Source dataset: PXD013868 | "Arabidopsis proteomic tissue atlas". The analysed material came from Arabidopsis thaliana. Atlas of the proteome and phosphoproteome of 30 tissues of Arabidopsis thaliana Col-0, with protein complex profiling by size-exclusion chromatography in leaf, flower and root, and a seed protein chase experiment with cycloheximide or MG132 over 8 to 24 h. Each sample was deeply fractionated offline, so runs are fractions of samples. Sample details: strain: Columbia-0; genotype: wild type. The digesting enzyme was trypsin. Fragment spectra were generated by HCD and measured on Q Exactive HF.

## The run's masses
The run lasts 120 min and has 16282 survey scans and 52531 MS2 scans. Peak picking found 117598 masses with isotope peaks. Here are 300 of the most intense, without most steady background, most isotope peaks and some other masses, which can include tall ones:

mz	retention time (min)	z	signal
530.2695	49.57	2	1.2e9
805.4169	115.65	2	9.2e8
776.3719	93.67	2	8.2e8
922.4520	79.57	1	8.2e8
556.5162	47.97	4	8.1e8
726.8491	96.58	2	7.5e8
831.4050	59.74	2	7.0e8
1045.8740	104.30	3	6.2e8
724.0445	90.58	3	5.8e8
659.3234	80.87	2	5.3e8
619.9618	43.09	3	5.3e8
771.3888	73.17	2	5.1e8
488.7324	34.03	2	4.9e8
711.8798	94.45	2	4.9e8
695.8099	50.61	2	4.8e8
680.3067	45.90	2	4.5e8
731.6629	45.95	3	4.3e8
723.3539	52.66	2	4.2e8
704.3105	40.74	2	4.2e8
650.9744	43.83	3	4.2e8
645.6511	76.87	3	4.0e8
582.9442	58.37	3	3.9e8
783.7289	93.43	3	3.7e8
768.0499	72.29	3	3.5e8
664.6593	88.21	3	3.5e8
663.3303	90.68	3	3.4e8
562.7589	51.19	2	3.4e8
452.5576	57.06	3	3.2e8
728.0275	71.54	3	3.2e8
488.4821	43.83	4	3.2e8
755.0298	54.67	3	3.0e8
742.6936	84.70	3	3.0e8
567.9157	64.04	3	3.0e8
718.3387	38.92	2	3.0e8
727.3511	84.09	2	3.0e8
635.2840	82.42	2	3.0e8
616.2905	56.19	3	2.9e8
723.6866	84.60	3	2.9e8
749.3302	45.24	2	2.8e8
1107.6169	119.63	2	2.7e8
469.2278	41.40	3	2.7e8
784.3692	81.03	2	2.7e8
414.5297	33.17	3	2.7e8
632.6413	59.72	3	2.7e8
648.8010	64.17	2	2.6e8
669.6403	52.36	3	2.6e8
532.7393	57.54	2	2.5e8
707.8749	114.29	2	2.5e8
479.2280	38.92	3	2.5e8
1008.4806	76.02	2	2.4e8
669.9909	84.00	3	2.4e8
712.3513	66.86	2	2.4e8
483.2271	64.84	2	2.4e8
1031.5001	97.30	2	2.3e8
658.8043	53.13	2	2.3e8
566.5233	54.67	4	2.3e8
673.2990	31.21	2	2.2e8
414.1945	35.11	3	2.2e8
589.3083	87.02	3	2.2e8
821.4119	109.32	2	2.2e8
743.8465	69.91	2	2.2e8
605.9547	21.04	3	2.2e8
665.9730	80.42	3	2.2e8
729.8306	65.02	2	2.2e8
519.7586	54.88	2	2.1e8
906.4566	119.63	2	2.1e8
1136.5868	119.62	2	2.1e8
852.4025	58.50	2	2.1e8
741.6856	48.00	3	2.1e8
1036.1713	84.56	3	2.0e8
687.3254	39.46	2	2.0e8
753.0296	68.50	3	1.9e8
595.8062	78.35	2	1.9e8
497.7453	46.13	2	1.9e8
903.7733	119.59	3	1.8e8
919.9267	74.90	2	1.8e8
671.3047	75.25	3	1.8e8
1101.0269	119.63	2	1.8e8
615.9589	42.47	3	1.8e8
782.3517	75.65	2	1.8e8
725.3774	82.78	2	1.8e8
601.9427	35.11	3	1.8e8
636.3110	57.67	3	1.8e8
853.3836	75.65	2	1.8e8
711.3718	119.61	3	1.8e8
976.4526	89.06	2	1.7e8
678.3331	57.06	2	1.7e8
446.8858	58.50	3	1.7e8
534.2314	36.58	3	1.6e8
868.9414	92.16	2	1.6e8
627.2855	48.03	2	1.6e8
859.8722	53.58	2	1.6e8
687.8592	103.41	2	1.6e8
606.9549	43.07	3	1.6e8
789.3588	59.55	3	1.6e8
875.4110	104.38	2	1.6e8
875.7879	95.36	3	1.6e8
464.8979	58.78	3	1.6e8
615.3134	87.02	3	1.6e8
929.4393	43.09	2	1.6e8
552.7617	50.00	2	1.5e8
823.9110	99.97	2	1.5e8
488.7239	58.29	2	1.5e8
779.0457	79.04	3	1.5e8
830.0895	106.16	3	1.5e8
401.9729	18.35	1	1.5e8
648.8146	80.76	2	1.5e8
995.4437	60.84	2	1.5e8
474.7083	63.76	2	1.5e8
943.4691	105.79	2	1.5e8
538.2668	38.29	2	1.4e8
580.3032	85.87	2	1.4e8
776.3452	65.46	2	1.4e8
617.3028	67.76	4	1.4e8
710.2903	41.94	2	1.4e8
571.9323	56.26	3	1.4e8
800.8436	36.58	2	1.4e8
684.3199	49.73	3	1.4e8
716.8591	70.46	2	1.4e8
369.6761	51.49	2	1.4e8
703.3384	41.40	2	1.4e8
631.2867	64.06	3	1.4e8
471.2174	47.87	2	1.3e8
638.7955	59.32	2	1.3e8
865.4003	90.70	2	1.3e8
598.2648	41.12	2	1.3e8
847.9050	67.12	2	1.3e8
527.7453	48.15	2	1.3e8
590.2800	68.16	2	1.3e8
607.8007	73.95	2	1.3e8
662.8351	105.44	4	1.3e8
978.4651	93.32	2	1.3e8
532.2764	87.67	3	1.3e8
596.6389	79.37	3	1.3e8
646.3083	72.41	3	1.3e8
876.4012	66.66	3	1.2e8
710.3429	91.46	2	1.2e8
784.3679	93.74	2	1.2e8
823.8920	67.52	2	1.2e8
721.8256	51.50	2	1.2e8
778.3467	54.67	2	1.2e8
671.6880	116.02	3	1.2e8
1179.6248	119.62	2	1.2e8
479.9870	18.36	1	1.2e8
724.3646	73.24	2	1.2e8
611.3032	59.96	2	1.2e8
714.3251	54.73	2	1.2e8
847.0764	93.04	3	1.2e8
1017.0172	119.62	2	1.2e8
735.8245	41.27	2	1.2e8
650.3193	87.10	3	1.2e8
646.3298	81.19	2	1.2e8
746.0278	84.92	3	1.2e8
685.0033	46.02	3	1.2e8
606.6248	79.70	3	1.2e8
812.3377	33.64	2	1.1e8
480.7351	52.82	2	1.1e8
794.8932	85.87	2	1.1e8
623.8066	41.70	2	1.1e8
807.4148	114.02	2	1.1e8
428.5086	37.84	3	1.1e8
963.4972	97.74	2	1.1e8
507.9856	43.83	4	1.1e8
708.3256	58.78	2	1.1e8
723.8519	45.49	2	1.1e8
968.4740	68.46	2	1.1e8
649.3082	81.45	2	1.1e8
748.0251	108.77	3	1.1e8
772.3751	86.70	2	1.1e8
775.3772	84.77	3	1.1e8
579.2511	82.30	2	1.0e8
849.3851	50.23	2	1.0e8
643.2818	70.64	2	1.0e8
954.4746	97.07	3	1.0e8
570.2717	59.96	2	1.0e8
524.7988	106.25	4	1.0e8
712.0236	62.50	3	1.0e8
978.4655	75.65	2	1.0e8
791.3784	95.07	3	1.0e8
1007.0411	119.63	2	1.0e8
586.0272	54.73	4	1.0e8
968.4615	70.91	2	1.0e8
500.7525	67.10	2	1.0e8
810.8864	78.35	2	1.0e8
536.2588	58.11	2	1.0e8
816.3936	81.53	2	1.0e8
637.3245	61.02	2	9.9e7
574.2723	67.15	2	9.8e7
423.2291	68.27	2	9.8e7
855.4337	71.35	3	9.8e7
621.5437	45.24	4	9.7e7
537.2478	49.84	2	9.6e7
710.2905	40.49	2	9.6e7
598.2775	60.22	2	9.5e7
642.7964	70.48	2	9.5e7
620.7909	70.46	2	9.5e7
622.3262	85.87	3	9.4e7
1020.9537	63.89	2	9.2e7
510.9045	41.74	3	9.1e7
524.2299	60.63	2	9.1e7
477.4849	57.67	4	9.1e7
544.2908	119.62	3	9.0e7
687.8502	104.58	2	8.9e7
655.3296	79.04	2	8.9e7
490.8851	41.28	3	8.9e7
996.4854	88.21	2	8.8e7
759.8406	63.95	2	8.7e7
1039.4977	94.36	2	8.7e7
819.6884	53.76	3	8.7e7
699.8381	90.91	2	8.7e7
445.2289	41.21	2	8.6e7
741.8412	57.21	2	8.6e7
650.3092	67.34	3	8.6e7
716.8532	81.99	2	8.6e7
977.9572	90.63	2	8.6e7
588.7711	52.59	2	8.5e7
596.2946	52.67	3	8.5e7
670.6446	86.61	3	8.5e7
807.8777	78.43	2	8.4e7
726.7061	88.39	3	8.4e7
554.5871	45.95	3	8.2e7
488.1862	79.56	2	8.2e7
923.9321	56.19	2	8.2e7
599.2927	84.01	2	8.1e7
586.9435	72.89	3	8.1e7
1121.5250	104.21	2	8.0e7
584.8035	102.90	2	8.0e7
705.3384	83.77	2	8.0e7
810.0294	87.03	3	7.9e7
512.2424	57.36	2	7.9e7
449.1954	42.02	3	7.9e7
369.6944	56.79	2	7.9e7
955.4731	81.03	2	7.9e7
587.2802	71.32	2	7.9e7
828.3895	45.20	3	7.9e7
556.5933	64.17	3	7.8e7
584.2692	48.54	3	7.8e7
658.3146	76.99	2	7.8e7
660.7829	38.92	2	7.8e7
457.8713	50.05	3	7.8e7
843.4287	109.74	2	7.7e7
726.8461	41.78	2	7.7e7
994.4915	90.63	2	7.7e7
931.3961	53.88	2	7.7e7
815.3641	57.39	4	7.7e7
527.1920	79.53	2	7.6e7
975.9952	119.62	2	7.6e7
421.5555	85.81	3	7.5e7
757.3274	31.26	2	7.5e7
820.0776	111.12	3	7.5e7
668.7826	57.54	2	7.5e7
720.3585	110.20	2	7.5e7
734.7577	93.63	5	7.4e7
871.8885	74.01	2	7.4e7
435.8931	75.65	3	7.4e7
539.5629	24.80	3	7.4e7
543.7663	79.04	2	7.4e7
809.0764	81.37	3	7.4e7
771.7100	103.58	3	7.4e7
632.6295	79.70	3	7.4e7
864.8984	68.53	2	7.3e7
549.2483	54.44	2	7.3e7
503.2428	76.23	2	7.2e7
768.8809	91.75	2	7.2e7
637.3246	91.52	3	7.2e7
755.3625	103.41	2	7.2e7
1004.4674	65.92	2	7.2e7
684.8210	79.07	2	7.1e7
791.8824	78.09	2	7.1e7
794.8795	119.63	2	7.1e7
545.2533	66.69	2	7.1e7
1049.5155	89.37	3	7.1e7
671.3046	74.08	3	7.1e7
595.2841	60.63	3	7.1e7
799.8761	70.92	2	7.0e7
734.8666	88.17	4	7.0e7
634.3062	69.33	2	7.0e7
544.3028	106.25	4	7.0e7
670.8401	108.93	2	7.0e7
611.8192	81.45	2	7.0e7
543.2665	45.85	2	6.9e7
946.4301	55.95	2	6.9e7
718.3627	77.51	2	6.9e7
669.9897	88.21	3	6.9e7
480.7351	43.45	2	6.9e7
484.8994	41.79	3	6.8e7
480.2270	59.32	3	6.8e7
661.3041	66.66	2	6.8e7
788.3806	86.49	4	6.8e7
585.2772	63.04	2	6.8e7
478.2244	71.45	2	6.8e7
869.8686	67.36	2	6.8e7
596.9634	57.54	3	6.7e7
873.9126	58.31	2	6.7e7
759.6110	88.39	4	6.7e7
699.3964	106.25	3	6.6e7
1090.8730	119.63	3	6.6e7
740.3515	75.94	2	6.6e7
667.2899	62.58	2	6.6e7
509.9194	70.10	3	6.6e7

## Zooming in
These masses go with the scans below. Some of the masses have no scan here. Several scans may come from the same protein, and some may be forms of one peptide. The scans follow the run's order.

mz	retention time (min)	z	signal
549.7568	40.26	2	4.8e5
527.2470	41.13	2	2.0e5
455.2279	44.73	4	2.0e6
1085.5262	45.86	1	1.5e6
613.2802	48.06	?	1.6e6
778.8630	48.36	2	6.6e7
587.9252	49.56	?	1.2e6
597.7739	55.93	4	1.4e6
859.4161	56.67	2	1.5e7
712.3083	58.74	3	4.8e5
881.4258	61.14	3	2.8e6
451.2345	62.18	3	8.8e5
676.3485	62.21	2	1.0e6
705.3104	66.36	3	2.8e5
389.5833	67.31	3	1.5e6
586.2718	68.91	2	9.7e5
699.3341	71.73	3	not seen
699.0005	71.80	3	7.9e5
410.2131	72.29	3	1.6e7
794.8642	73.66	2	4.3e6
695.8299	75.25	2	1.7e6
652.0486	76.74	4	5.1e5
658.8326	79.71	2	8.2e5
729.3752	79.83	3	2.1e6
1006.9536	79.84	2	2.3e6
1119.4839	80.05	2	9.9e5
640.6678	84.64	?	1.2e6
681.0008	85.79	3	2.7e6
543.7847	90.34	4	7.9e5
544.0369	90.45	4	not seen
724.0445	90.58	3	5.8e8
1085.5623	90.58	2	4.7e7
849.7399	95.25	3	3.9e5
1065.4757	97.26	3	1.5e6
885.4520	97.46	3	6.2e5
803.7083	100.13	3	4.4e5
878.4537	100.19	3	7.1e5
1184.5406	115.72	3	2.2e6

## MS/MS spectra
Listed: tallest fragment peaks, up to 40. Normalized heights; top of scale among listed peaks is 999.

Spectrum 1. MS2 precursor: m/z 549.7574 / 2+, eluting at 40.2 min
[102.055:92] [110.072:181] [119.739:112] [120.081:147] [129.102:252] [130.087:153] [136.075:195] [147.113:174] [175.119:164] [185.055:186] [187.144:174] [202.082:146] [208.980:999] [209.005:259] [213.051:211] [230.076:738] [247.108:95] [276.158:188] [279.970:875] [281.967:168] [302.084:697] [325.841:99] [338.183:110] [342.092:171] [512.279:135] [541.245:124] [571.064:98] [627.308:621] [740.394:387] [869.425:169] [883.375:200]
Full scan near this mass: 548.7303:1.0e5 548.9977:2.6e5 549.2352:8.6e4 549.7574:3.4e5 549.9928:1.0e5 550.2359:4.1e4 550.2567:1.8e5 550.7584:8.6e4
Assignment: DNELDDHLK
Confidence in the match: 99%
Protein: Ubiquitin-like-specific protease 1C (ULP1C, Q8RWN0)
Peak labels:
- 147.113: y1+
- 512.279: y4+
- 627.308: y5+
- 740.394: y6+
- 869.425: y7+
- 230.076: b2+
- 129.102: y1-H2O+
- 130.087: y1-NH3+
- 213.051: b2-NH3+
- 342.092: b3-NH3+
- 202.082: a2+
- 541.245: parent-NH3++
- 102.055: Imm-E
- 110.072: Imm-H

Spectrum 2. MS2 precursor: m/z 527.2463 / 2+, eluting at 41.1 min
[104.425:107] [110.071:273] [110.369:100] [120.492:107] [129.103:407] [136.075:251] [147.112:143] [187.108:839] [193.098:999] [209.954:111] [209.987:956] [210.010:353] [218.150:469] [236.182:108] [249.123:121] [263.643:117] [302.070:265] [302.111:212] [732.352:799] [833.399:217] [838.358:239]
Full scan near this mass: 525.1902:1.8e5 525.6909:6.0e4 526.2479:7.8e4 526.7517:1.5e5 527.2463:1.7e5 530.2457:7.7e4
Assignment: no reliable match

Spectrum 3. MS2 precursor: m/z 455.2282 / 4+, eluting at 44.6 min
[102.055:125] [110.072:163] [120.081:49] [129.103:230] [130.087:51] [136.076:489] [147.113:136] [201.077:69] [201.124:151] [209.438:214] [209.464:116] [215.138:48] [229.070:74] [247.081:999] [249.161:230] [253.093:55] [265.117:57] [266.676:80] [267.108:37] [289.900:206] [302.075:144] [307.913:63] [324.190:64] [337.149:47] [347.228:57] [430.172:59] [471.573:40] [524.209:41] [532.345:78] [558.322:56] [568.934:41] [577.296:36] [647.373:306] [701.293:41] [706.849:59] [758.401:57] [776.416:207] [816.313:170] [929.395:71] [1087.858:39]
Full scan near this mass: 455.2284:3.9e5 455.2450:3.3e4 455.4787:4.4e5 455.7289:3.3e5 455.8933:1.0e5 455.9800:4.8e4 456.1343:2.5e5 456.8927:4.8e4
Assignment: LYEHDGVDLEDGKTVK
Confidence in the match: 99%
Protein: GDP-mannose transporter GONST1 (GONST1, Q941R4)
Peak labels:
- 147.113: y1+
- 347.228: y3+
- 532.345: y5+
- 266.676: y5++
- 647.373: y6+
- 324.190: y6++
- 776.416: y7+
- 706.849: y13++
- 471.573: y13+++
- 568.934: y15+++
- 929.395: b8+
- 129.103: y1-H2O+
- 130.087: y1-NH3+
- 758.401: y7-H2O+
- 249.161: a2+
- 201.124: int TV
- 253.093: int HD
- 267.108: int EH
- 430.172: int YEH
- 102.055: Imm-E
- 110.072: Imm-H
- 136.076: Imm-Y

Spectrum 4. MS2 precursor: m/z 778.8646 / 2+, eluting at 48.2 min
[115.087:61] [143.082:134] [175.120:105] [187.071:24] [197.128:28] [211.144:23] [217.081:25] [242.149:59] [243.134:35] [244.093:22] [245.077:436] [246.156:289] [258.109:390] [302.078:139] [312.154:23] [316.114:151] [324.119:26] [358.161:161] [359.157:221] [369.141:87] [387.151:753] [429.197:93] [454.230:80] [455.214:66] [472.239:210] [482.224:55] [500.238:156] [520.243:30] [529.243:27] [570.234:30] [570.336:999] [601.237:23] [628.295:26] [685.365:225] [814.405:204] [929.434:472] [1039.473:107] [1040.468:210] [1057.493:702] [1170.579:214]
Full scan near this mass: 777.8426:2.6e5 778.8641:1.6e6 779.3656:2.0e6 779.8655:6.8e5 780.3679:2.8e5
Assignment: AADEIQDEDPNIAR
Confidence in the match: 99%
Protein: Callose synthase 9 (CALS9, Q9SFU6)
Peak labels:
- 175.120: y1+
- 246.156: y2+
- 570.336: y5+
- 685.365: y6+
- 814.405: y7+
- 929.434: y8+
- 1057.493: y9+
- 1170.579: y10+
- 143.082: b2+
- 258.109: b3+
- 387.151: b4+
- 500.238: b5+
- 628.295: b6+
- 1039.473: y9-H2O+
- 1040.468: y9-NH3+
- 520.243: y9-H2O++
- 369.141: b4-H2O+
- 482.224: b5-H2O+
- 115.087: a2+
- 359.157: a4+
- 472.239: a5+
- 187.071: int AD
- 217.081: int DE-CO
- 242.149: int IQ
- 243.134: int EI
- 244.093: int QD
- 245.077: int DE
- 316.114: int ADE
- 358.161: int DEI
- 429.197: int ADEI

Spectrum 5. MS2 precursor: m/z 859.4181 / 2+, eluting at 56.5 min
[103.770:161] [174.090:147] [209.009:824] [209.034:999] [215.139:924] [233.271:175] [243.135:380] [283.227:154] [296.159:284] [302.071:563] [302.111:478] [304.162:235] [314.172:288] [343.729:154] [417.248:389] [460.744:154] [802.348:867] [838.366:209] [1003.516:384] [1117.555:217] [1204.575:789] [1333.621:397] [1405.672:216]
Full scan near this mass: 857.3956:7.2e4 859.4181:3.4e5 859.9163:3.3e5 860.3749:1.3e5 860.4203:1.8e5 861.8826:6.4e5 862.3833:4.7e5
Assignment: EIAAESNSQEEILER
Confidence in the match: 99%
Protein: Callose synthase 9 (CALS9, Q9SFU6)
Peak labels:
- 304.162: y2+
- 417.248: y3+
- 1003.516: y8+
- 1117.555: y9+
- 1204.575: y10+
- 1333.621: y11+
- 243.135: b2+
- 314.172: b3+
- 802.348: b8+
- 296.159: b3-H2O+
- 215.139: a2+

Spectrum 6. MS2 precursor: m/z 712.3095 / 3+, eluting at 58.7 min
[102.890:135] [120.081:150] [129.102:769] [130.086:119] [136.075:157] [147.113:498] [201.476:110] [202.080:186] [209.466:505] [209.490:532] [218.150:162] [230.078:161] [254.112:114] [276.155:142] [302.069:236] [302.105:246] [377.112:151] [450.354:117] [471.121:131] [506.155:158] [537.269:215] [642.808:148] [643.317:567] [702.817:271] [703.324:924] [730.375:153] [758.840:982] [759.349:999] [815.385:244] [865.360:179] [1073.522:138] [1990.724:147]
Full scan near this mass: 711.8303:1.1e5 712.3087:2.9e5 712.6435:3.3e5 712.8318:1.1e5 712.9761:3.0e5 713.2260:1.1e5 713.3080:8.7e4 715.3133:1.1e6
Assignment: NDM[+15.9949]ELPSSWQQEHDFQK
Confidence in the match: 90%
Protein: WPP domain-associated protein (WAP, O64584)
Peak labels:
- 147.113: y1+
- 537.269: y4+
- 758.840: y12++
- 815.385: y13++
- 230.078: b2+
- 377.112: b3+
- 506.155: b4+
- 129.102: y1-H2O+
- 130.086: y1-NH3+
- 202.080: a2+
- 120.081: Imm-F
- 759.349: y12++ isotope

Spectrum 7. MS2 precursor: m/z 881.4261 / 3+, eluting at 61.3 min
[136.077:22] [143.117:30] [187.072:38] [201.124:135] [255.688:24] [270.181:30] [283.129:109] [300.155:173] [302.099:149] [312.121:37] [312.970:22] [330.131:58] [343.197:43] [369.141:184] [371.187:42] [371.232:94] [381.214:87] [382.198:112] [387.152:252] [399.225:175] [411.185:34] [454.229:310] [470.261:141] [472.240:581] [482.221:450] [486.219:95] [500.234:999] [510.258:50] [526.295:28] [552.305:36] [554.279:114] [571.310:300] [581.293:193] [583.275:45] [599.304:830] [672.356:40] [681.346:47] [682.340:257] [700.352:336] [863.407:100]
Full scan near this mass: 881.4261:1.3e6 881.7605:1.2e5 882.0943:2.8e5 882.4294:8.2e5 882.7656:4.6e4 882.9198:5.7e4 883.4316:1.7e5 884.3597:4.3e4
Assignment: none found

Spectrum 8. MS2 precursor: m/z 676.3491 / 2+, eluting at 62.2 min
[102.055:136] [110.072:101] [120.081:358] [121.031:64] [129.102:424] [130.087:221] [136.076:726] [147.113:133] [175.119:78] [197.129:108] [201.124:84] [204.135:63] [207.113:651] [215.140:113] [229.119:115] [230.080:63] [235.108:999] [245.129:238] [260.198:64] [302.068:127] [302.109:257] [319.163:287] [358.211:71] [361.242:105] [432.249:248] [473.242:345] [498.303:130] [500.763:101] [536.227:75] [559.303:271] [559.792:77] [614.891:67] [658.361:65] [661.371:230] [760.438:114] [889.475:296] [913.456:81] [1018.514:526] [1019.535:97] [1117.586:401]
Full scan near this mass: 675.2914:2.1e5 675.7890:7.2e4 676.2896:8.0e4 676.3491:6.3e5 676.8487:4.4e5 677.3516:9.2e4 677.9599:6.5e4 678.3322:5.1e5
Assignment: YAVEEVYHTLK
Confidence in the match: 99%
Protein: Callose synthase 9 (CALS9, Q9SFU6)
Peak labels:
- 147.113: y1+
- 260.198: y2+
- 361.242: y3+
- 498.303: y4+
- 661.371: y5+
- 760.438: y6+
- 889.475: y7+
- 1018.514: y8+
- 1117.586: y9+
- 559.303: y9++
- 235.108: b2+
- 129.102: y1-H2O+
- 130.087: y1-NH3+
- 500.763: y8-H2O++
- 207.113: a2+
- 197.129: int TL-H2O
- 201.124: int VE-CO
- 215.140: int TL
- 229.119: int VE
- 102.055: Imm-E
- 110.072: Imm-H
- 136.076: Imm-Y

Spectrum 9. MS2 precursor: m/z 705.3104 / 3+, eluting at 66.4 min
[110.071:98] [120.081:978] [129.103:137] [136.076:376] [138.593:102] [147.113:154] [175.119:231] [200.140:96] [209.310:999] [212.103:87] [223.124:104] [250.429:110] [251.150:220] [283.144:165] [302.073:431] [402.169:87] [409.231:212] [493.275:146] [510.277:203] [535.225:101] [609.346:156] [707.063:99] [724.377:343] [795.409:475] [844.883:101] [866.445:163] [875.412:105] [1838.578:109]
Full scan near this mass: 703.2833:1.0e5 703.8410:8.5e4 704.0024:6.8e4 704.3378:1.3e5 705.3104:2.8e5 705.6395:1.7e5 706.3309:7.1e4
Assignment: FYDM[+15.9949]DNSPNFAADVTPHR selected as M+1
Confidence in the match: 85%
Protein: Chromatin-remodeling ATPase INO80 (INO80, Q8RXS6)
Peak labels:
- 175.119: y1+
- 409.231: y3+
- 510.277: y4+
- 609.346: y5+
- 724.377: y6+
- 795.409: y7+
- 866.445: y8+
- 283.144: a2+
- 212.103: int PN
- 110.071: Imm-H
- 120.081: Imm-F
- 136.076: Imm-Y

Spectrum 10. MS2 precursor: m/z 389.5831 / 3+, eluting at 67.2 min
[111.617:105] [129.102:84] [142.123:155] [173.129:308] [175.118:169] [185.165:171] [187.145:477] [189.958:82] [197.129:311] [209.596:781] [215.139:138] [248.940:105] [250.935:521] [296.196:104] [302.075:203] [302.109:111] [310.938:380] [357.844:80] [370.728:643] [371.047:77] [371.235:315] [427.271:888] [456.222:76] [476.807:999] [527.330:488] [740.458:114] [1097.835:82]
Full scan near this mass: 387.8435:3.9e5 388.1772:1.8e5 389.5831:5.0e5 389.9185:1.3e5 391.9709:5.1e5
Assignment: LTVLGAALRPR
Confidence in the match: 99%
Protein: Aspergillus nuclease S1 (AT9943_LOCUS16265, A0A7G2EZ87)
Peak labels:
- 175.118: y1+
- 740.458: y7+
- 370.728: y7++
- 427.271: y8++
- 476.807: y9++
- 527.330: y10++
- 215.139: b2+
- 197.129: b2-H2O+
- 296.196: b3-H2O+
- 187.145: a2+

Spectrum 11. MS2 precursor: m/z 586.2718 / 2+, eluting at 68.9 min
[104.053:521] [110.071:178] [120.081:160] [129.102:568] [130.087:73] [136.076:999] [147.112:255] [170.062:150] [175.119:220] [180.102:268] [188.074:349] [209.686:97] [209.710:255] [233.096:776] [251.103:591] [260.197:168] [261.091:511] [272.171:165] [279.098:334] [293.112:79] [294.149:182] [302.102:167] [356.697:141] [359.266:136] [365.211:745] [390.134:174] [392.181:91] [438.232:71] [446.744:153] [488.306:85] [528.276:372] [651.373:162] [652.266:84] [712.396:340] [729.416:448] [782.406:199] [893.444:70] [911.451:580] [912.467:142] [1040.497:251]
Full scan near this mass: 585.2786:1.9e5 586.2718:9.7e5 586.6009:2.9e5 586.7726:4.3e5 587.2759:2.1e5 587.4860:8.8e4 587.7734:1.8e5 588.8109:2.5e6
Assignment: MEEMYEVIK
Confidence in the match: 99%
Protein: Pentatricopeptide repeat-containing protein At2g30780 (At2g30780, O49343)
Peak labels:
- 147.112: y1+
- 260.197: y2+
- 359.266: y3+
- 488.306: y4+
- 651.373: y5+
- 782.406: y6+
- 911.451: y7+
- 1040.497: y8+
- 261.091: b2+
- 390.134: b3+
- 129.102: y1-H2O+
- 130.087: y1-NH3+
- 893.444: y7-H2O+
- 233.096: a2+
- 293.112: int YE
- 392.181: int YEV
- 104.053: Imm-M
- 136.076: Imm-Y

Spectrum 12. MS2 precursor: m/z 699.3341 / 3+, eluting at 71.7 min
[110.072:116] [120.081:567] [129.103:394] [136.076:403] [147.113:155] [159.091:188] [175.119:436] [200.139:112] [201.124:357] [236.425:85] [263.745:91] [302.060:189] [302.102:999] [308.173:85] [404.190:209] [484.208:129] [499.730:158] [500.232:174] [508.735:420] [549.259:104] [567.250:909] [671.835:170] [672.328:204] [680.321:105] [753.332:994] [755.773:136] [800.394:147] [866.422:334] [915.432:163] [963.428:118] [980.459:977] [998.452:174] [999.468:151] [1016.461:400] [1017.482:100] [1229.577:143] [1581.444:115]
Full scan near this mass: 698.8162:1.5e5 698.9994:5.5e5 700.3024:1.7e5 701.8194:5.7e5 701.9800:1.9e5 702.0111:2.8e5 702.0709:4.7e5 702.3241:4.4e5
Assignment: VSREEAQDTVNLWYNDR selected as M+1
Confidence in the match: 99%
Protein: DNA polymerase I B, chloroplastic/mitochondrial (POLIB, Q84ND9)
Peak labels:
- 175.119: y1+
- 404.190: y3+
- 567.250: y4+
- 753.332: y5+
- 866.422: y6+
- 980.459: y7+
- 998.452: y16++
- 672.328: b6+
- 800.394: b7+
- 915.432: b8+
- 1016.461: b9+
- 508.735: b9++
- 1229.577: b11+
- 671.835: b12++
- 963.428: y7-NH3+
- 499.730: b9-H2O++
- 500.232: b9-NH3++
- 549.259: b10-H2O++
- 201.124: int TV
- 136.076: Imm-Y
- 159.091: Imm-W

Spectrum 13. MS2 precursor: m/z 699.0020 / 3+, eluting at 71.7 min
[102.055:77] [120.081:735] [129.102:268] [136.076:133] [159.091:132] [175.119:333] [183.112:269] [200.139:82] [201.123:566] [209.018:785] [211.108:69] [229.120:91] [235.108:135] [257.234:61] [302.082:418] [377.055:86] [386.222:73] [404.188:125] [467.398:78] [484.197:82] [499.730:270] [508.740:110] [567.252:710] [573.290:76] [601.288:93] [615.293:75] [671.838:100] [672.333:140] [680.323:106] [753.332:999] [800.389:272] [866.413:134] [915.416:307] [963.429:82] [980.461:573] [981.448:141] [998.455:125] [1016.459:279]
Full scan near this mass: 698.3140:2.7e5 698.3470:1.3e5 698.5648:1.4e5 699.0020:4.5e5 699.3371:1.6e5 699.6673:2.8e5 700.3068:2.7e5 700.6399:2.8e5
Assignment: VSREEAQDTVNLWYNDR
Confidence in the match: 99%
Protein: DNA polymerase I B, chloroplastic/mitochondrial (POLIB, Q84ND9)
Peak labels:
- 175.119: y1+
- 404.188: y3+
- 567.252: y4+
- 753.332: y5+
- 866.413: y6+
- 980.461: y7+
- 998.455: y16++
- 601.288: b5+
- 672.333: b6+
- 800.389: b7+
- 915.416: b8+
- 1016.459: b9+
- 508.740: b9++
- 615.293: b11++
- 671.838: b12++
- 963.429: y7-NH3+
- 499.730: b9-H2O++
- 183.112: int TV-H2O
- 201.123: int TV
- 102.055: Imm-E
- 136.076: Imm-Y
- 159.091: Imm-W

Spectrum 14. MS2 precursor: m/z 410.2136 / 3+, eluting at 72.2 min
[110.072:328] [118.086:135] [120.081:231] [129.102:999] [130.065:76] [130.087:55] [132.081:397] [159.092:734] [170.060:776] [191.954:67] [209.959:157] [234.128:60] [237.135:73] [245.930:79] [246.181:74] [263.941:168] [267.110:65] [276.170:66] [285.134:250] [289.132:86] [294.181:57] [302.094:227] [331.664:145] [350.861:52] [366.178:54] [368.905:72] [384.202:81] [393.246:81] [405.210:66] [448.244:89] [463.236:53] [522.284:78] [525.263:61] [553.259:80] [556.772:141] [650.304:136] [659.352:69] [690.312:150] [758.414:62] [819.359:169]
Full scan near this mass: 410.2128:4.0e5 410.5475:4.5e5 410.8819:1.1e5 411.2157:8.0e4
Assignment: WFHVHEFKV
Confidence in the match: 99%
Protein: Prolyl 4-hydroxylase 5 (P4H5, Q24JN5)
Peak labels:
- 118.086: y1+
- 246.181: y2+
- 393.246: y3+
- 522.284: y4+
- 659.352: y5+
- 758.414: y6+
- 448.244: y7++
- 366.178: int VHE
- 384.202: int FHV
- 405.210: int EFK
- 110.072: Imm-H
- 120.081: Imm-F
- 159.092: Imm-W

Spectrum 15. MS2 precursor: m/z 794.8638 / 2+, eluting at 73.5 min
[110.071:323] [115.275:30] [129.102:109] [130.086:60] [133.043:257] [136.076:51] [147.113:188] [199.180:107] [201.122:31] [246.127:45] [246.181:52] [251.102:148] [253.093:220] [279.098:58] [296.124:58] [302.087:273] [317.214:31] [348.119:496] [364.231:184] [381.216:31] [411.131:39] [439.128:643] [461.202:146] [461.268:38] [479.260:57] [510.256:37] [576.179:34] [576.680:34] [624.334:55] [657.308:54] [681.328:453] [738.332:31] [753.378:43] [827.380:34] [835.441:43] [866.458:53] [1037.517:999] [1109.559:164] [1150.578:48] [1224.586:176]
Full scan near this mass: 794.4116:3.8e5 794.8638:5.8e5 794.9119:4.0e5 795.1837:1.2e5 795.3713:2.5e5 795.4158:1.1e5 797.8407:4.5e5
Assignment: DYC[+57.0215]IPLTSEEYAK
Confidence in the match: 99%
Protein: Pentatricopeptide repeat-containing protein At2g30780 (At2g30780, O49343)
Peak labels:
- 147.113: y1+
- 381.216: y3+
- 510.256: y4+
- 827.380: y7+
- 1037.517: y9+
- 279.098: b2+
- 439.128: b3+
- 129.102: y1-H2O+
- 130.086: y1-NH3+
- 201.122: y2-NH3+
- 251.102: a2+
- 411.131: a3+
- 657.308: int PLTSEE
- 133.043: Imm-C(cam)
- 136.076: Imm-Y

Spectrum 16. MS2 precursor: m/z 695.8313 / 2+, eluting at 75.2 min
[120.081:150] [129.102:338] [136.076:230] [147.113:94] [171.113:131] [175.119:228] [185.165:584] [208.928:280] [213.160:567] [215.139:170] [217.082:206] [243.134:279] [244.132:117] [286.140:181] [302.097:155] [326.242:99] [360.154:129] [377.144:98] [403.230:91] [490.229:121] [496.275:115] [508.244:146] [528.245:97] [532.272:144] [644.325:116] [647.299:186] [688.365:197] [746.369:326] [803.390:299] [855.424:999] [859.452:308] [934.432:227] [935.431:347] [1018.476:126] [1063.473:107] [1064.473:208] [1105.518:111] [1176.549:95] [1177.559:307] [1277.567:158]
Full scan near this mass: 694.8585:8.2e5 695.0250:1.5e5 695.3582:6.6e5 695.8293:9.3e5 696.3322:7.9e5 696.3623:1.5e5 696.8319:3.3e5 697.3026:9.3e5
Assignment: LGDSYPFDSVYK
Confidence in the match: 99%
Protein: peptidylprolyl isomerase (AT9943_LOCUS11685, A0A7G2EN97)
Peak labels:
- 147.113: y1+
- 496.275: y4+
- 855.424: y7+
- 1105.518: y9+
- 1277.567: y11+
- 171.113: b2+
- 286.140: b3+
- 129.102: y1-H2O+
- 1063.473: b10-H2O+
- 360.154: int PFD
- 120.081: Imm-F
- 136.076: Imm-Y

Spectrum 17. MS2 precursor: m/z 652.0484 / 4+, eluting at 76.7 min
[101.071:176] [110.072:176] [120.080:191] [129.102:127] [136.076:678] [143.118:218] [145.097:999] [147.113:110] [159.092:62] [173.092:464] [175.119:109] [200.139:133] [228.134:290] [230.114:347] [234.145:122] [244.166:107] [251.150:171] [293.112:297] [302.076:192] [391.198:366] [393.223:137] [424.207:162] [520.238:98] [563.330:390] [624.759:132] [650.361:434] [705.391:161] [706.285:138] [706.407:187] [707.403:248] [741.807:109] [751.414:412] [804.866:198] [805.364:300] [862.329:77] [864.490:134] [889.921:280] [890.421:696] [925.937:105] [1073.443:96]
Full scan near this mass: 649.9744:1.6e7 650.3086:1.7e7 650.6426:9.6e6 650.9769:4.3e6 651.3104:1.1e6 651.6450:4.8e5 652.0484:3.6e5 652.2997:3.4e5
Assignment: IHSTC[+57.0215]HYEYGYADGSLTSGLFAR
Confidence in the match: 90%
Protein: hypothetical protein (AT9943_LOCUS12042, A0A7G2EQG8)
Peak labels:
- 175.119: y1+
- 393.223: y3+
- 563.330: y5+
- 650.361: y6+
- 751.414: y7+
- 864.490: y8+
- 251.150: b2+
- 624.759: b10++
- 706.285: b11++
- 741.807: b12++
- 110.072: Imm-H
- 120.080: Imm-F
- 136.076: Imm-Y

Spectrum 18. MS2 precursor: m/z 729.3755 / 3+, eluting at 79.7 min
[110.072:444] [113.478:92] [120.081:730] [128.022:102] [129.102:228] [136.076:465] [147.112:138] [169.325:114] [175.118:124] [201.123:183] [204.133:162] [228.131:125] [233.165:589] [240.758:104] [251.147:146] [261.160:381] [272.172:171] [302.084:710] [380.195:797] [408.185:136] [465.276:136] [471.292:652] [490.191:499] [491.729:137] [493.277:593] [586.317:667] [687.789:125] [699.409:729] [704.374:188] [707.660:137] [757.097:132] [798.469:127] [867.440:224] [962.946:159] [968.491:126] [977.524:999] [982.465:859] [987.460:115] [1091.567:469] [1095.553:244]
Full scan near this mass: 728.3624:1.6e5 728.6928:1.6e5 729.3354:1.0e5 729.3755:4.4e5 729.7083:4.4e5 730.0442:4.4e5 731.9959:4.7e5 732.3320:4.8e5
Assignment: no peptide assigned

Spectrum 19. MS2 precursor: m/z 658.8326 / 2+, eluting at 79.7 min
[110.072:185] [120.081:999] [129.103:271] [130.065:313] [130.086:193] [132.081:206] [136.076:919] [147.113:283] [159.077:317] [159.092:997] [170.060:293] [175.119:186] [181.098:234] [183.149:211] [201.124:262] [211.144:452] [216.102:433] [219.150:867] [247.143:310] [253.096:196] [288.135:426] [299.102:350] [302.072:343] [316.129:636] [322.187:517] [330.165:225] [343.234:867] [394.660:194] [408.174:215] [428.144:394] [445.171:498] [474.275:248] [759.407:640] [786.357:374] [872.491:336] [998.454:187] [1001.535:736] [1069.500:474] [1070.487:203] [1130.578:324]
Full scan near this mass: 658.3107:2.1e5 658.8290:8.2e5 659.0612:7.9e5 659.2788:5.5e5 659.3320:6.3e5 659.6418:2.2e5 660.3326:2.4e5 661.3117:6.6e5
Assignment: WEELVGEMPVK
Confidence in the match: 99%
Protein: Probable alkaline/neutral invertase D (INVD, F4I2X9)
Peak labels:
- 147.113: y1+
- 343.234: y3+
- 474.275: y4+
- 759.407: y7+
- 872.491: y8+
- 1001.535: y9+
- 1130.578: y10+
- 316.129: b2+
- 445.171: b3+
- 129.103: y1-H2O+
- 130.086: y1-NH3+
- 288.135: a2+
- 159.092: Imm-W

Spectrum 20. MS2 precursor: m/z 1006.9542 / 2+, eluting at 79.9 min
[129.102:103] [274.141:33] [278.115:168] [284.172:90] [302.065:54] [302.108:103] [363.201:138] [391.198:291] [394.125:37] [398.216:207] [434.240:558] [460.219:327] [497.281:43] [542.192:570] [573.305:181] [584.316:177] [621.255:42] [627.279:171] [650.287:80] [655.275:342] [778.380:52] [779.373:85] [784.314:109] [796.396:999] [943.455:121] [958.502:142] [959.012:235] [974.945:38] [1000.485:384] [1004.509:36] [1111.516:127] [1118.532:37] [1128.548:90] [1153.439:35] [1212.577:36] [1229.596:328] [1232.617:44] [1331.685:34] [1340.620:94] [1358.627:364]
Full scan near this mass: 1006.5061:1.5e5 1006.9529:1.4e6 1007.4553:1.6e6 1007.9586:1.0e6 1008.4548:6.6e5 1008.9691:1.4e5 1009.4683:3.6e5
Assignment: YGGLC[+47.9847]LETQGFPDSVNHK
Confidence in the match: 90%
Protein: Aldose 1-epimerase (T23J7.130, Q9STT3)
Peak labels:
- 284.172: y2+
- 398.216: y3+
- 497.281: y4+
- 584.316: y5+
- 796.396: y7+
- 943.455: y8+
- 1000.485: y9+
- 1128.548: y10+
- 1229.596: y11+
- 1358.627: y12+
- 278.115: b3+
- 391.198: b4+
- 542.192: b5+
- 655.275: b6+
- 784.314: b7+
- 129.102: y1-H2O+
- 778.380: y7-H2O+
- 779.373: y7-NH3+
- 1111.516: y10-NH3+
- 1212.577: y11-NH3+
- 1340.620: y12-H2O+
- 363.201: a4+
- 627.279: a6+
- 394.125: int C[+47.9847]LE
- 650.287: int PDSVNH

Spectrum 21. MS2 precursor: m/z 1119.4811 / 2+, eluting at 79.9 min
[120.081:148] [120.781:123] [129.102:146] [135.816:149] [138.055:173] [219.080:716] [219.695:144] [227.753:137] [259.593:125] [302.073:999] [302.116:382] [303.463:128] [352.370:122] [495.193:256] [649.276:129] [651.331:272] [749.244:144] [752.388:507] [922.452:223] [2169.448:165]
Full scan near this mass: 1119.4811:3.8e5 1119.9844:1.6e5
Assignment: AM[+15.9949]FEAM[+15.9949]DTDNSGAITFDELK
Confidence in the match: 60%
Protein: Calcium-dependent protein kinase 6 (CPK6, Q38872), if the peptide is right
Peak labels:
- 651.331: y5+
- 752.388: y6+
- 219.080: b2+
- 495.193: b4+
- 129.102: y1-H2O+
- 120.081: Imm-F

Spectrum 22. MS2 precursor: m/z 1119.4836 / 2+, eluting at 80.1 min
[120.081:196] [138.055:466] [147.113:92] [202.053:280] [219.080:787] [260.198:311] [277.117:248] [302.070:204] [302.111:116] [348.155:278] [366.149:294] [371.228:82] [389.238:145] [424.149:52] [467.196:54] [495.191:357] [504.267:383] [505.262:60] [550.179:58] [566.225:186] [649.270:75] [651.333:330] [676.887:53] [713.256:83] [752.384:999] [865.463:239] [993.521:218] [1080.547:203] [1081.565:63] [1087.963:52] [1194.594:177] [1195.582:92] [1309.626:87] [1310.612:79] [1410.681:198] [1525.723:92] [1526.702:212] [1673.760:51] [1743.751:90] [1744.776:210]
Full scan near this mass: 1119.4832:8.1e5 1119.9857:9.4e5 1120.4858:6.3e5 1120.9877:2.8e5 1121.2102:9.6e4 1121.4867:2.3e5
Assignment: AM[+15.9949]FEAM[+15.9949]DTDNSGAITFDELK
Confidence in the match: 99%
Protein: Calcium-dependent protein kinase 6 (CPK6, Q38872)
Peak labels:
- 147.113: y1+
- 260.198: y2+
- 389.238: y3+
- 504.267: y4+
- 651.333: y5+
- 752.384: y6+
- 865.463: y7+
- 993.521: y9+
- 1080.547: y10+
- 1194.594: y11+
- 1309.626: y12+
- 1410.681: y13+
- 1525.723: y14+
- 1743.751: y16+
- 219.080: b2+
- 366.149: b3+
- 495.191: b4+
- 566.225: b5+
- 713.256: b6+
- 371.228: y3-H2O+
- 467.196: a4+
- 277.117: int FE
- 348.155: int FEA
- 120.081: Imm-F

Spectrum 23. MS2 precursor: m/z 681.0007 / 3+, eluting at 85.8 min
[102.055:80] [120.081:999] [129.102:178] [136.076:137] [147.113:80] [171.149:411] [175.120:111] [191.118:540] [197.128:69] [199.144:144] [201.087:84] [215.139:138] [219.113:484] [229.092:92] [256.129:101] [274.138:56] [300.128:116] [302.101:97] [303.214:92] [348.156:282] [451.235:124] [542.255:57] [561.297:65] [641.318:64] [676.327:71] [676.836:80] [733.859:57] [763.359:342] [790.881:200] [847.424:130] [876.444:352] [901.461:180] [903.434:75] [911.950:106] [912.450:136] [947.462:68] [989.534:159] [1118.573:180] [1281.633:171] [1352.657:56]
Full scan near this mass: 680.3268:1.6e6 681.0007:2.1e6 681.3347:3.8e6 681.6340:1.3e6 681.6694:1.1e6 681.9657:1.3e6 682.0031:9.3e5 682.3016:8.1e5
Assignment: FAEINNAYEILSDEEKR
Confidence in the match: 99%
Protein: DnaJ protein ERDJ3A (ERDJ3A, Q9SR96)
Peak labels:
- 175.120: y1+
- 303.214: y2+
- 561.297: y4+
- 676.327: y5+
- 763.359: y6+
- 876.444: y7+
- 989.534: y8+
- 1118.573: y9+
- 1281.633: y10+
- 641.318: y10++
- 1352.657: y11+
- 676.836: y11++
- 733.859: y12++
- 790.881: y13++
- 847.424: y14++
- 911.950: y15++
- 947.462: y16++
- 219.113: b2+
- 348.156: b3+
- 903.434: y15-NH3++
- 191.118: a2+
- 201.087: int AE
- 229.092: int NN
- 300.128: int NNA
- 102.055: Imm-E
- 120.081: Imm-F
- 136.076: Imm-Y
- 912.450: y15++ isotope

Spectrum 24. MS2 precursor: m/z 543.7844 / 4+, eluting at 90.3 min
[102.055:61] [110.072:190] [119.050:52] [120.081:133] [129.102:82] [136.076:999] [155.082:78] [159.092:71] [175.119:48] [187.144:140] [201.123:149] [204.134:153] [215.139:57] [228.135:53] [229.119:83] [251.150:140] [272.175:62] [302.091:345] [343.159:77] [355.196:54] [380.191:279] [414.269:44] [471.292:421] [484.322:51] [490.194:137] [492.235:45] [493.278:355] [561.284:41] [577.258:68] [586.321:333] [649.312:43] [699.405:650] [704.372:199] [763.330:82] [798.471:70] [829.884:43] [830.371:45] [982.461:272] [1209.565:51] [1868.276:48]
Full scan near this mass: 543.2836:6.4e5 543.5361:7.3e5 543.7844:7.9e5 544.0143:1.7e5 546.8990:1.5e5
Assignment: IHELPGGYDINYVIDGPIGK selected as M+2
Confidence in the match: 85%
Alternatives: IHELPGGYDIN[+0.9840]YVIDGPIGK selected as M+1 (15%)
Deamidation and a 13C precursor both add about 1 Da.
Protein: Aldose 1-epimerase (T23J7.130, Q9STT3)
Peak labels for the leading candidate:
- 204.134: y2+
- 414.269: y4+
- 471.292: y5+
- 586.321: y6+
- 699.405: y7+
- 798.471: y8+
- 251.150: b2+
- 380.191: b3+
- 493.278: b4+
- 704.372: b7+
- 982.461: b9+
- 129.102: y1-H2O+
- 155.082: int PG
- 201.123: int DI-CO
- 228.135: int IN
- 229.119: int DI
- 343.159: int DIN
- 490.194: int PGGYD
- 102.055: Imm-E
- 110.072: Imm-H
- 136.076: Imm-Y

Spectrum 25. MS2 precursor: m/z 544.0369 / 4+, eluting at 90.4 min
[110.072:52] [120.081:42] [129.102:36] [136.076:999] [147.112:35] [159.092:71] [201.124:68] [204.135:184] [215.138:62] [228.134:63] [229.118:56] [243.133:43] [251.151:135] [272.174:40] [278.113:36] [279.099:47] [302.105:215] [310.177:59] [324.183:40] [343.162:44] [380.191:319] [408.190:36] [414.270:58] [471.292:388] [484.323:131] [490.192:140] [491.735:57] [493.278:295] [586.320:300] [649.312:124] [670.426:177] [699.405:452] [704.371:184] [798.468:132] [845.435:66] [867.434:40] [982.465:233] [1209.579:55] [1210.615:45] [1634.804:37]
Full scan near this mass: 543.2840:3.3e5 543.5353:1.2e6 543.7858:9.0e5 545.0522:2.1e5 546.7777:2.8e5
Assignment: IHELPGGYDINYVIDGPIGK selected as M+3
Confidence in the match: 99%
Protein: Aldose 1-epimerase (T23J7.130, Q9STT3)
Peak labels:
- 147.112: y1+
- 204.135: y2+
- 414.270: y4+
- 471.292: y5+
- 586.320: y6+
- 699.405: y7+
- 798.468: y8+
- 251.151: b2+
- 380.191: b3+
- 493.278: b4+
- 324.183: b6++
- 704.371: b7+
- 867.434: b8+
- 982.465: b9+
- 491.735: b9++
- 1209.579: b11+
- 129.102: y1-H2O+
- 201.124: int DI-CO
- 215.138: int EL-CO
- 228.134: int IN
- 229.118: int DI
- 243.133: int EL
- 278.113: int NY
- 279.099: int YD
- 343.162: int DIN
- 490.192: int PGGYD
- 110.072: Imm-H
- 136.076: Imm-Y

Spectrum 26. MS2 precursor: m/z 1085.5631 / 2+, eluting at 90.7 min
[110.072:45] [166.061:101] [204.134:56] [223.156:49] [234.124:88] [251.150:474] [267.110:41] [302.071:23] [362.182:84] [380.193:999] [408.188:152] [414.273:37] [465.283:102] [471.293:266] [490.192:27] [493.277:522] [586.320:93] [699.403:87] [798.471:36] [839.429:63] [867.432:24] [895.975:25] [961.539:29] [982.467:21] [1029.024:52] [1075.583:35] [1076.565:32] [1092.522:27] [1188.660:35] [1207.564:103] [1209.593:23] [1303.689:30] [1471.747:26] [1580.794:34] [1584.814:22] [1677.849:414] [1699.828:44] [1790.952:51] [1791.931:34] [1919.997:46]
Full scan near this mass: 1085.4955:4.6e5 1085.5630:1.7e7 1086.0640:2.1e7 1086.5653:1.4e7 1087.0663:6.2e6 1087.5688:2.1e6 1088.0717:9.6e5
Assignment: IHELPGGYDINYVIDGPIGK
Confidence in the match: 99%
Protein: Aldose 1-epimerase (T23J7.130, Q9STT3)
Peak labels:
- 204.134: y2+
- 414.273: y4+
- 471.293: y5+
- 586.320: y6+
- 699.403: y7+
- 798.471: y8+
- 961.539: y9+
- 1075.583: y10+
- 1188.660: y11+
- 1303.689: y12+
- 1580.794: y15+
- 1677.849: y16+
- 839.429: y16++
- 1790.952: y17+
- 895.975: y17++
- 1919.997: y18+
- 1029.024: y19++
- 251.150: b2+
- 380.193: b3+
- 493.277: b4+
- 867.432: b8+
- 982.467: b9+
- 1209.593: b11+
- 1584.814: b14+
- 1699.828: b15+
- 362.182: b3-H2O+
- 223.156: a2+
- 465.283: a4+
- 1076.565: parent-H2O++
- 267.110: int HE
- 490.192: int PGGYD
- 110.072: Imm-H

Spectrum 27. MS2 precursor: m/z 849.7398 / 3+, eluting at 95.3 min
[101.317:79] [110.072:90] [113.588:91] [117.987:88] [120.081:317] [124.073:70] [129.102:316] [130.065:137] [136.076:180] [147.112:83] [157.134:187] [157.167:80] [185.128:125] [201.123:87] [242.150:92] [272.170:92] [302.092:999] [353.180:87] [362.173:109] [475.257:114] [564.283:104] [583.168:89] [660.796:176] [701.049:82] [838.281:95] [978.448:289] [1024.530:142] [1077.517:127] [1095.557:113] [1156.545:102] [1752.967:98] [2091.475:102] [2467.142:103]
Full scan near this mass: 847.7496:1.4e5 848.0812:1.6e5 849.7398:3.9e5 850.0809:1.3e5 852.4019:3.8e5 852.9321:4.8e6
Assignment: RFEEMEGVVNEMAETNYGLVTK selected as M+1
Confidence in the match: 90%
Protein: Pentatricopeptide repeat-containing protein At2g30780 (At2g30780, O49343)
Peak labels:
- 147.112: y1+
- 1024.530: y9+
- 1095.557: y10+
- 978.448: b8+
- 1077.517: b9+
- 660.796: b11++
- 129.102: y1-H2O+
- 120.081: Imm-F
- 136.076: Imm-Y

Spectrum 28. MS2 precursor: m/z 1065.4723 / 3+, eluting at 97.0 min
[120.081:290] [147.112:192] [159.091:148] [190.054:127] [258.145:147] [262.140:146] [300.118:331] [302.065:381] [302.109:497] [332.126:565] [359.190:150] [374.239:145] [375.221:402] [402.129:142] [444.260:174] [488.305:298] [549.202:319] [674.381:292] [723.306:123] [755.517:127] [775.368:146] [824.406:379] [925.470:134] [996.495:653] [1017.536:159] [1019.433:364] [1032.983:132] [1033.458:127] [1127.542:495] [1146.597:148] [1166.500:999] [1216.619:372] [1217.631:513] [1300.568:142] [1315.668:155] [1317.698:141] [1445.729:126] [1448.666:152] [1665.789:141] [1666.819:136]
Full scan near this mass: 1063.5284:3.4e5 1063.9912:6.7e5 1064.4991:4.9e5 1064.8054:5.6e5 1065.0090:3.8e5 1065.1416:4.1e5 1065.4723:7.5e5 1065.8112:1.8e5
Assignment: RVIC[+57.0215]MDDEFPSDVNSNWMATSFTDVQK selected as M+2
Confidence in the match: 60%
Alternatives: RVIC[+57.0215]MDDEFPSDVN[+0.9840]SNWMATSFTDVQK selected as M+1 (20%); RVIC[+57.0215]MDDEFPSDVNSN[+0.9840]WMATSFTDVQK selected as M+1 (10%)
Deamidation and a 13C precursor both add about 1 Da.
Protein: Long chain acyl-CoA synthetase 9, chloroplastic (LACS9, Q9CAP8)
Peak labels for the leading candidate:
- 147.112: y1+
- 374.239: y3+
- 824.406: y7+
- 925.470: y8+
- 996.495: y9+
- 1127.542: y10+
- 775.368: b6+
- 1019.433: b8+
- 1166.500: b9+
- 1033.458: b17++
- 258.145: y2-NH3+
- 120.081: b2-NH3++
- 300.118: int PSD
- 159.091: Imm-W

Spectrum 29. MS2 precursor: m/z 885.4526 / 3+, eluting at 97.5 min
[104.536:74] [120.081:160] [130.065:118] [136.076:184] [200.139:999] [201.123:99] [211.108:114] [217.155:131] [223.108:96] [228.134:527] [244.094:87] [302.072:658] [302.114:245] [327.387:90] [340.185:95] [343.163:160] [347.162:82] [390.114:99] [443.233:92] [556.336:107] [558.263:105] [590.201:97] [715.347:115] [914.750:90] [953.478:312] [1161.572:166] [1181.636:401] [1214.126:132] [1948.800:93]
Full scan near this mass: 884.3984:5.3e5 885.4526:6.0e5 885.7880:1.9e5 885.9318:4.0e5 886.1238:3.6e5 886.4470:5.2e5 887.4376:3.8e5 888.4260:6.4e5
Assignment: NLDYQTLFQNHVPAEKAEPELVV
Confidence in the match: 60%
Protein: Uroporphyrinogen decarboxylase 1, chloroplastic (HEME1, Q93ZB6), if the peptide is right
Peak labels:
- 217.155: y2+
- 556.336: y5+
- 1181.636: y11+
- 1214.126: y21++
- 228.134: b2+
- 343.163: b3+
- 211.108: b2-NH3+
- 200.139: a2+
- 340.185: int PEL
- 120.081: Imm-F
- 136.076: Imm-Y

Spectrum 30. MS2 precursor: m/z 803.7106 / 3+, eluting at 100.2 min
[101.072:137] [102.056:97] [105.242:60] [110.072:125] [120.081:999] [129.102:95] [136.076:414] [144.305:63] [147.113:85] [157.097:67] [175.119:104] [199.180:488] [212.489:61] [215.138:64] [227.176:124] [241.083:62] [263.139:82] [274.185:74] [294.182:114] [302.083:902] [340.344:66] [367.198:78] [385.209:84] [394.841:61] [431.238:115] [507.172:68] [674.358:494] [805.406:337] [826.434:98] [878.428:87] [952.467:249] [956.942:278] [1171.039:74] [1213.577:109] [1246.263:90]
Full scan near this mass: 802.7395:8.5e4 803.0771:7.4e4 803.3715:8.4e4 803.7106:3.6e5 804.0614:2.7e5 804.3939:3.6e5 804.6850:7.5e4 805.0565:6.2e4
Assignment: LLQGC[+57.0215]TETYENFFMGSVHFK selected as M+1
Confidence in the match: 90%
Protein: NAD-dependent epimerase/dehydratase domain-containing protein (At5g58490, A0A178UP34)
Peak labels:
- 147.113: y1+
- 294.182: y2+
- 431.238: y3+
- 674.358: y6+
- 805.406: y7+
- 952.467: y8+
- 1213.577: y10+
- 227.176: b2+
- 129.102: y1-H2O+
- 199.180: a2+
- 101.072: Imm-Q
- 102.056: Imm-E
- 110.072: Imm-H
- 120.081: Imm-F
- 136.076: Imm-Y

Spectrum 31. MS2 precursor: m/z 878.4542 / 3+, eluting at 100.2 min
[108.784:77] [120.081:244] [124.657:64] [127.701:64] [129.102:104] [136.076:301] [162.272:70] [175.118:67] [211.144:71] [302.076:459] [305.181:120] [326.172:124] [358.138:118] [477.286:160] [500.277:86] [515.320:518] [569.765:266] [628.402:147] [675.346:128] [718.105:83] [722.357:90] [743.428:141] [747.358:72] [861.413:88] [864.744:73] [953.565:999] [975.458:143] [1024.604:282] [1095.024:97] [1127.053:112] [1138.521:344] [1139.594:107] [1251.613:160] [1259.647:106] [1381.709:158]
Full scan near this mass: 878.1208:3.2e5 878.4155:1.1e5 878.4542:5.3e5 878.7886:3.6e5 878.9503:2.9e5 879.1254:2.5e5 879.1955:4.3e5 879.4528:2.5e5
Assignment: FLREEWNYLNQDAPLDLPISAK selected as M+1
Confidence in the match: 99%
Protein: Ubiquitin-like-specific protease 1C (ULP1C, Q8RWN0)
Peak labels:
- 305.181: y3+
- 515.320: y5+
- 628.402: y6+
- 743.428: y7+
- 953.565: y9+
- 477.286: y9++
- 1024.604: y10+
- 1381.709: y13+
- 675.346: b5+
- 861.413: b6+
- 975.458: b7+
- 1138.521: b8+
- 569.765: b8++
- 1251.613: b9+
- 747.358: b11++
- 129.102: y1-H2O+
- 211.144: int PL
- 326.172: int PLD
- 358.138: int NQD
- 120.081: Imm-F
- 136.076: Imm-Y

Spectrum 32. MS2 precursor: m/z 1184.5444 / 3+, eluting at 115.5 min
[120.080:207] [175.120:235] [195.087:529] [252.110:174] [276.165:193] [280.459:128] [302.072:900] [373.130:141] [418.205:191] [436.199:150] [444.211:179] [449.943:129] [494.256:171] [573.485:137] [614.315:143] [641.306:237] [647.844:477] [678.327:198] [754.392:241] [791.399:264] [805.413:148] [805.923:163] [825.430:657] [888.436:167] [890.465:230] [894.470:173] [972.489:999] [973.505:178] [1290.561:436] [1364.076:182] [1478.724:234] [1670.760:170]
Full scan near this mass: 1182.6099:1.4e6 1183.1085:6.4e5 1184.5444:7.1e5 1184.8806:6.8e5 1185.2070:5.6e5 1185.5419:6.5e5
Assignment: unknown

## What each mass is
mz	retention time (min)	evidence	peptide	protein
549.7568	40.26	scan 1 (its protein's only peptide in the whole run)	DNELDDHLK	ULP1C (rests on one peptide)
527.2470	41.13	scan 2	unknown	-
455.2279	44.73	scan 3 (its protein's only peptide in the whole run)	LYEHDGVDLEDGKTVK	GONST1 (rests on one peptide)
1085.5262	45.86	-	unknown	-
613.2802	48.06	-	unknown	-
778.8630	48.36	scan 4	AADEIQDEDPNIAR	CALS9
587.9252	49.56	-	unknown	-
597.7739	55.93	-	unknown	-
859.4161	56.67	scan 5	EIAAESNSQEEILER	CALS9
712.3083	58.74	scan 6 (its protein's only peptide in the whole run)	NDM[+15.9949]ELPSSWQQEHDFQK	WAP (rests on one peptide)
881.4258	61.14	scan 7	unknown	-
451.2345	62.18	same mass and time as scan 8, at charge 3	YAVEEVYHTLK	CALS9
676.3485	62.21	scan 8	YAVEEVYHTLK	CALS9
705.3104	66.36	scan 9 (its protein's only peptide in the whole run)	FYDM[+15.9949]DNSPNFAADVTPHR selected as M+1	INO80 (rests on one peptide)
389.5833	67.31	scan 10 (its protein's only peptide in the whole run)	LTVLGAALRPR	Aspergillus nuclease S1 (A0A7G2EZ87) (rests on one peptide)
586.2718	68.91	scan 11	MEEMYEVIK	At2g30780
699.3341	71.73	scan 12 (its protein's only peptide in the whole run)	VSREEAQDTVNLWYNDR selected as M+1	POLIB (rests on one peptide)
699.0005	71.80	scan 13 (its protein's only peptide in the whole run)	VSREEAQDTVNLWYNDR	POLIB (rests on one peptide)
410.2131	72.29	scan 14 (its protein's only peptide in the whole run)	WFHVHEFKV	P4H5 (rests on one peptide)
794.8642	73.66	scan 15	DYC[+57.0215]IPLTSEEYAK	At2g30780
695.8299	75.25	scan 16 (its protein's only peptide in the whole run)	LGDSYPFDSVYK	peptidylprolyl isomerase (A0A7G2EN97) (rests on one peptide)
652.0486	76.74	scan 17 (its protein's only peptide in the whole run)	IHSTC[+57.0215]HYEYGYADGSLTSGLFAR	hypothetical protein (A0A7G2EQG8) (rests on one peptide)
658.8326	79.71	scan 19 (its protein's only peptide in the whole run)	WEELVGEMPVK	INVD (rests on one peptide)
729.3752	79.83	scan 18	unknown	-
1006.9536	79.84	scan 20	YGGLC[+47.9847]LETQGFPDSVNHK	T23J7.130
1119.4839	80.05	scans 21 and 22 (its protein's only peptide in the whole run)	AM[+15.9949]FEAM[+15.9949]DTDNSGAITFDELK	CPK6 (rests on one peptide)
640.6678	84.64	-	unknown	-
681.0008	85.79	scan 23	FAEINNAYEILSDEEKR	ERDJ3A
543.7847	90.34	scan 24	IHELPGGYDINYVIDGPIGK selected as M+2	T23J7.130
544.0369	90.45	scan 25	IHELPGGYDINYVIDGPIGK selected as M+3	T23J7.130
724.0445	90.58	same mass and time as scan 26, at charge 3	IHELPGGYDINYVIDGPIGK	T23J7.130
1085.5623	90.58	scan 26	IHELPGGYDINYVIDGPIGK	T23J7.130
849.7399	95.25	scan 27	RFEEMEGVVNEMAETNYGLVTK selected as M+1	At2g30780
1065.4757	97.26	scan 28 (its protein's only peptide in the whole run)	RVIC[+57.0215]MDDEFPSDVNSNWMATSFTDVQK selected as M+2 (uncertain)	LACS9 (rests on one peptide)
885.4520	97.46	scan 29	NLDYQTLFQNHVPAEKAEPELVV (uncertain)	HEME1, if the peptide is right
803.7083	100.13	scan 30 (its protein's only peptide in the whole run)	LLQGC[+57.0215]TETYENFFMGSVHFK selected as M+1	NAD-dependent epimerase/dehydratase domain-containing protein (A0A178UP34) (rests on one peptide)
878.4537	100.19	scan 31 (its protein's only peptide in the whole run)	FLREEWNYLNQDAPLDLPISAK selected as M+1	ULP1C (rests on one peptide)
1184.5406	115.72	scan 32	unknown	-

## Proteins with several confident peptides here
- Scans 1 and 31: 2 peptides of Ubiquitin-like-specific protease 1C (ULP1C, Q8RWN0). These scans cover residues 62-70 and 466-487 of its 571 residues.
- Scans 4, 5 and 8: 3 peptides of Callose synthase 9 (CALS9, Q9SFU6). These scans cover residues 52-65, 853-867 and 876-886 of its 1890 residues.
- Scans 11, 15 and 27: 3 peptides of Pentatricopeptide repeat-containing protein At2g30780 (At2g30780, O49343). These scans cover residues 97-109, 263-271 and 401-422 of its 452 residues.
- Scans 20, 24, 25 and 26: 2 peptides of Aldose 1-epimerase (T23J7.130, Q9STT3). These scans cover residues 250-269 and 317-334 of its 358 residues.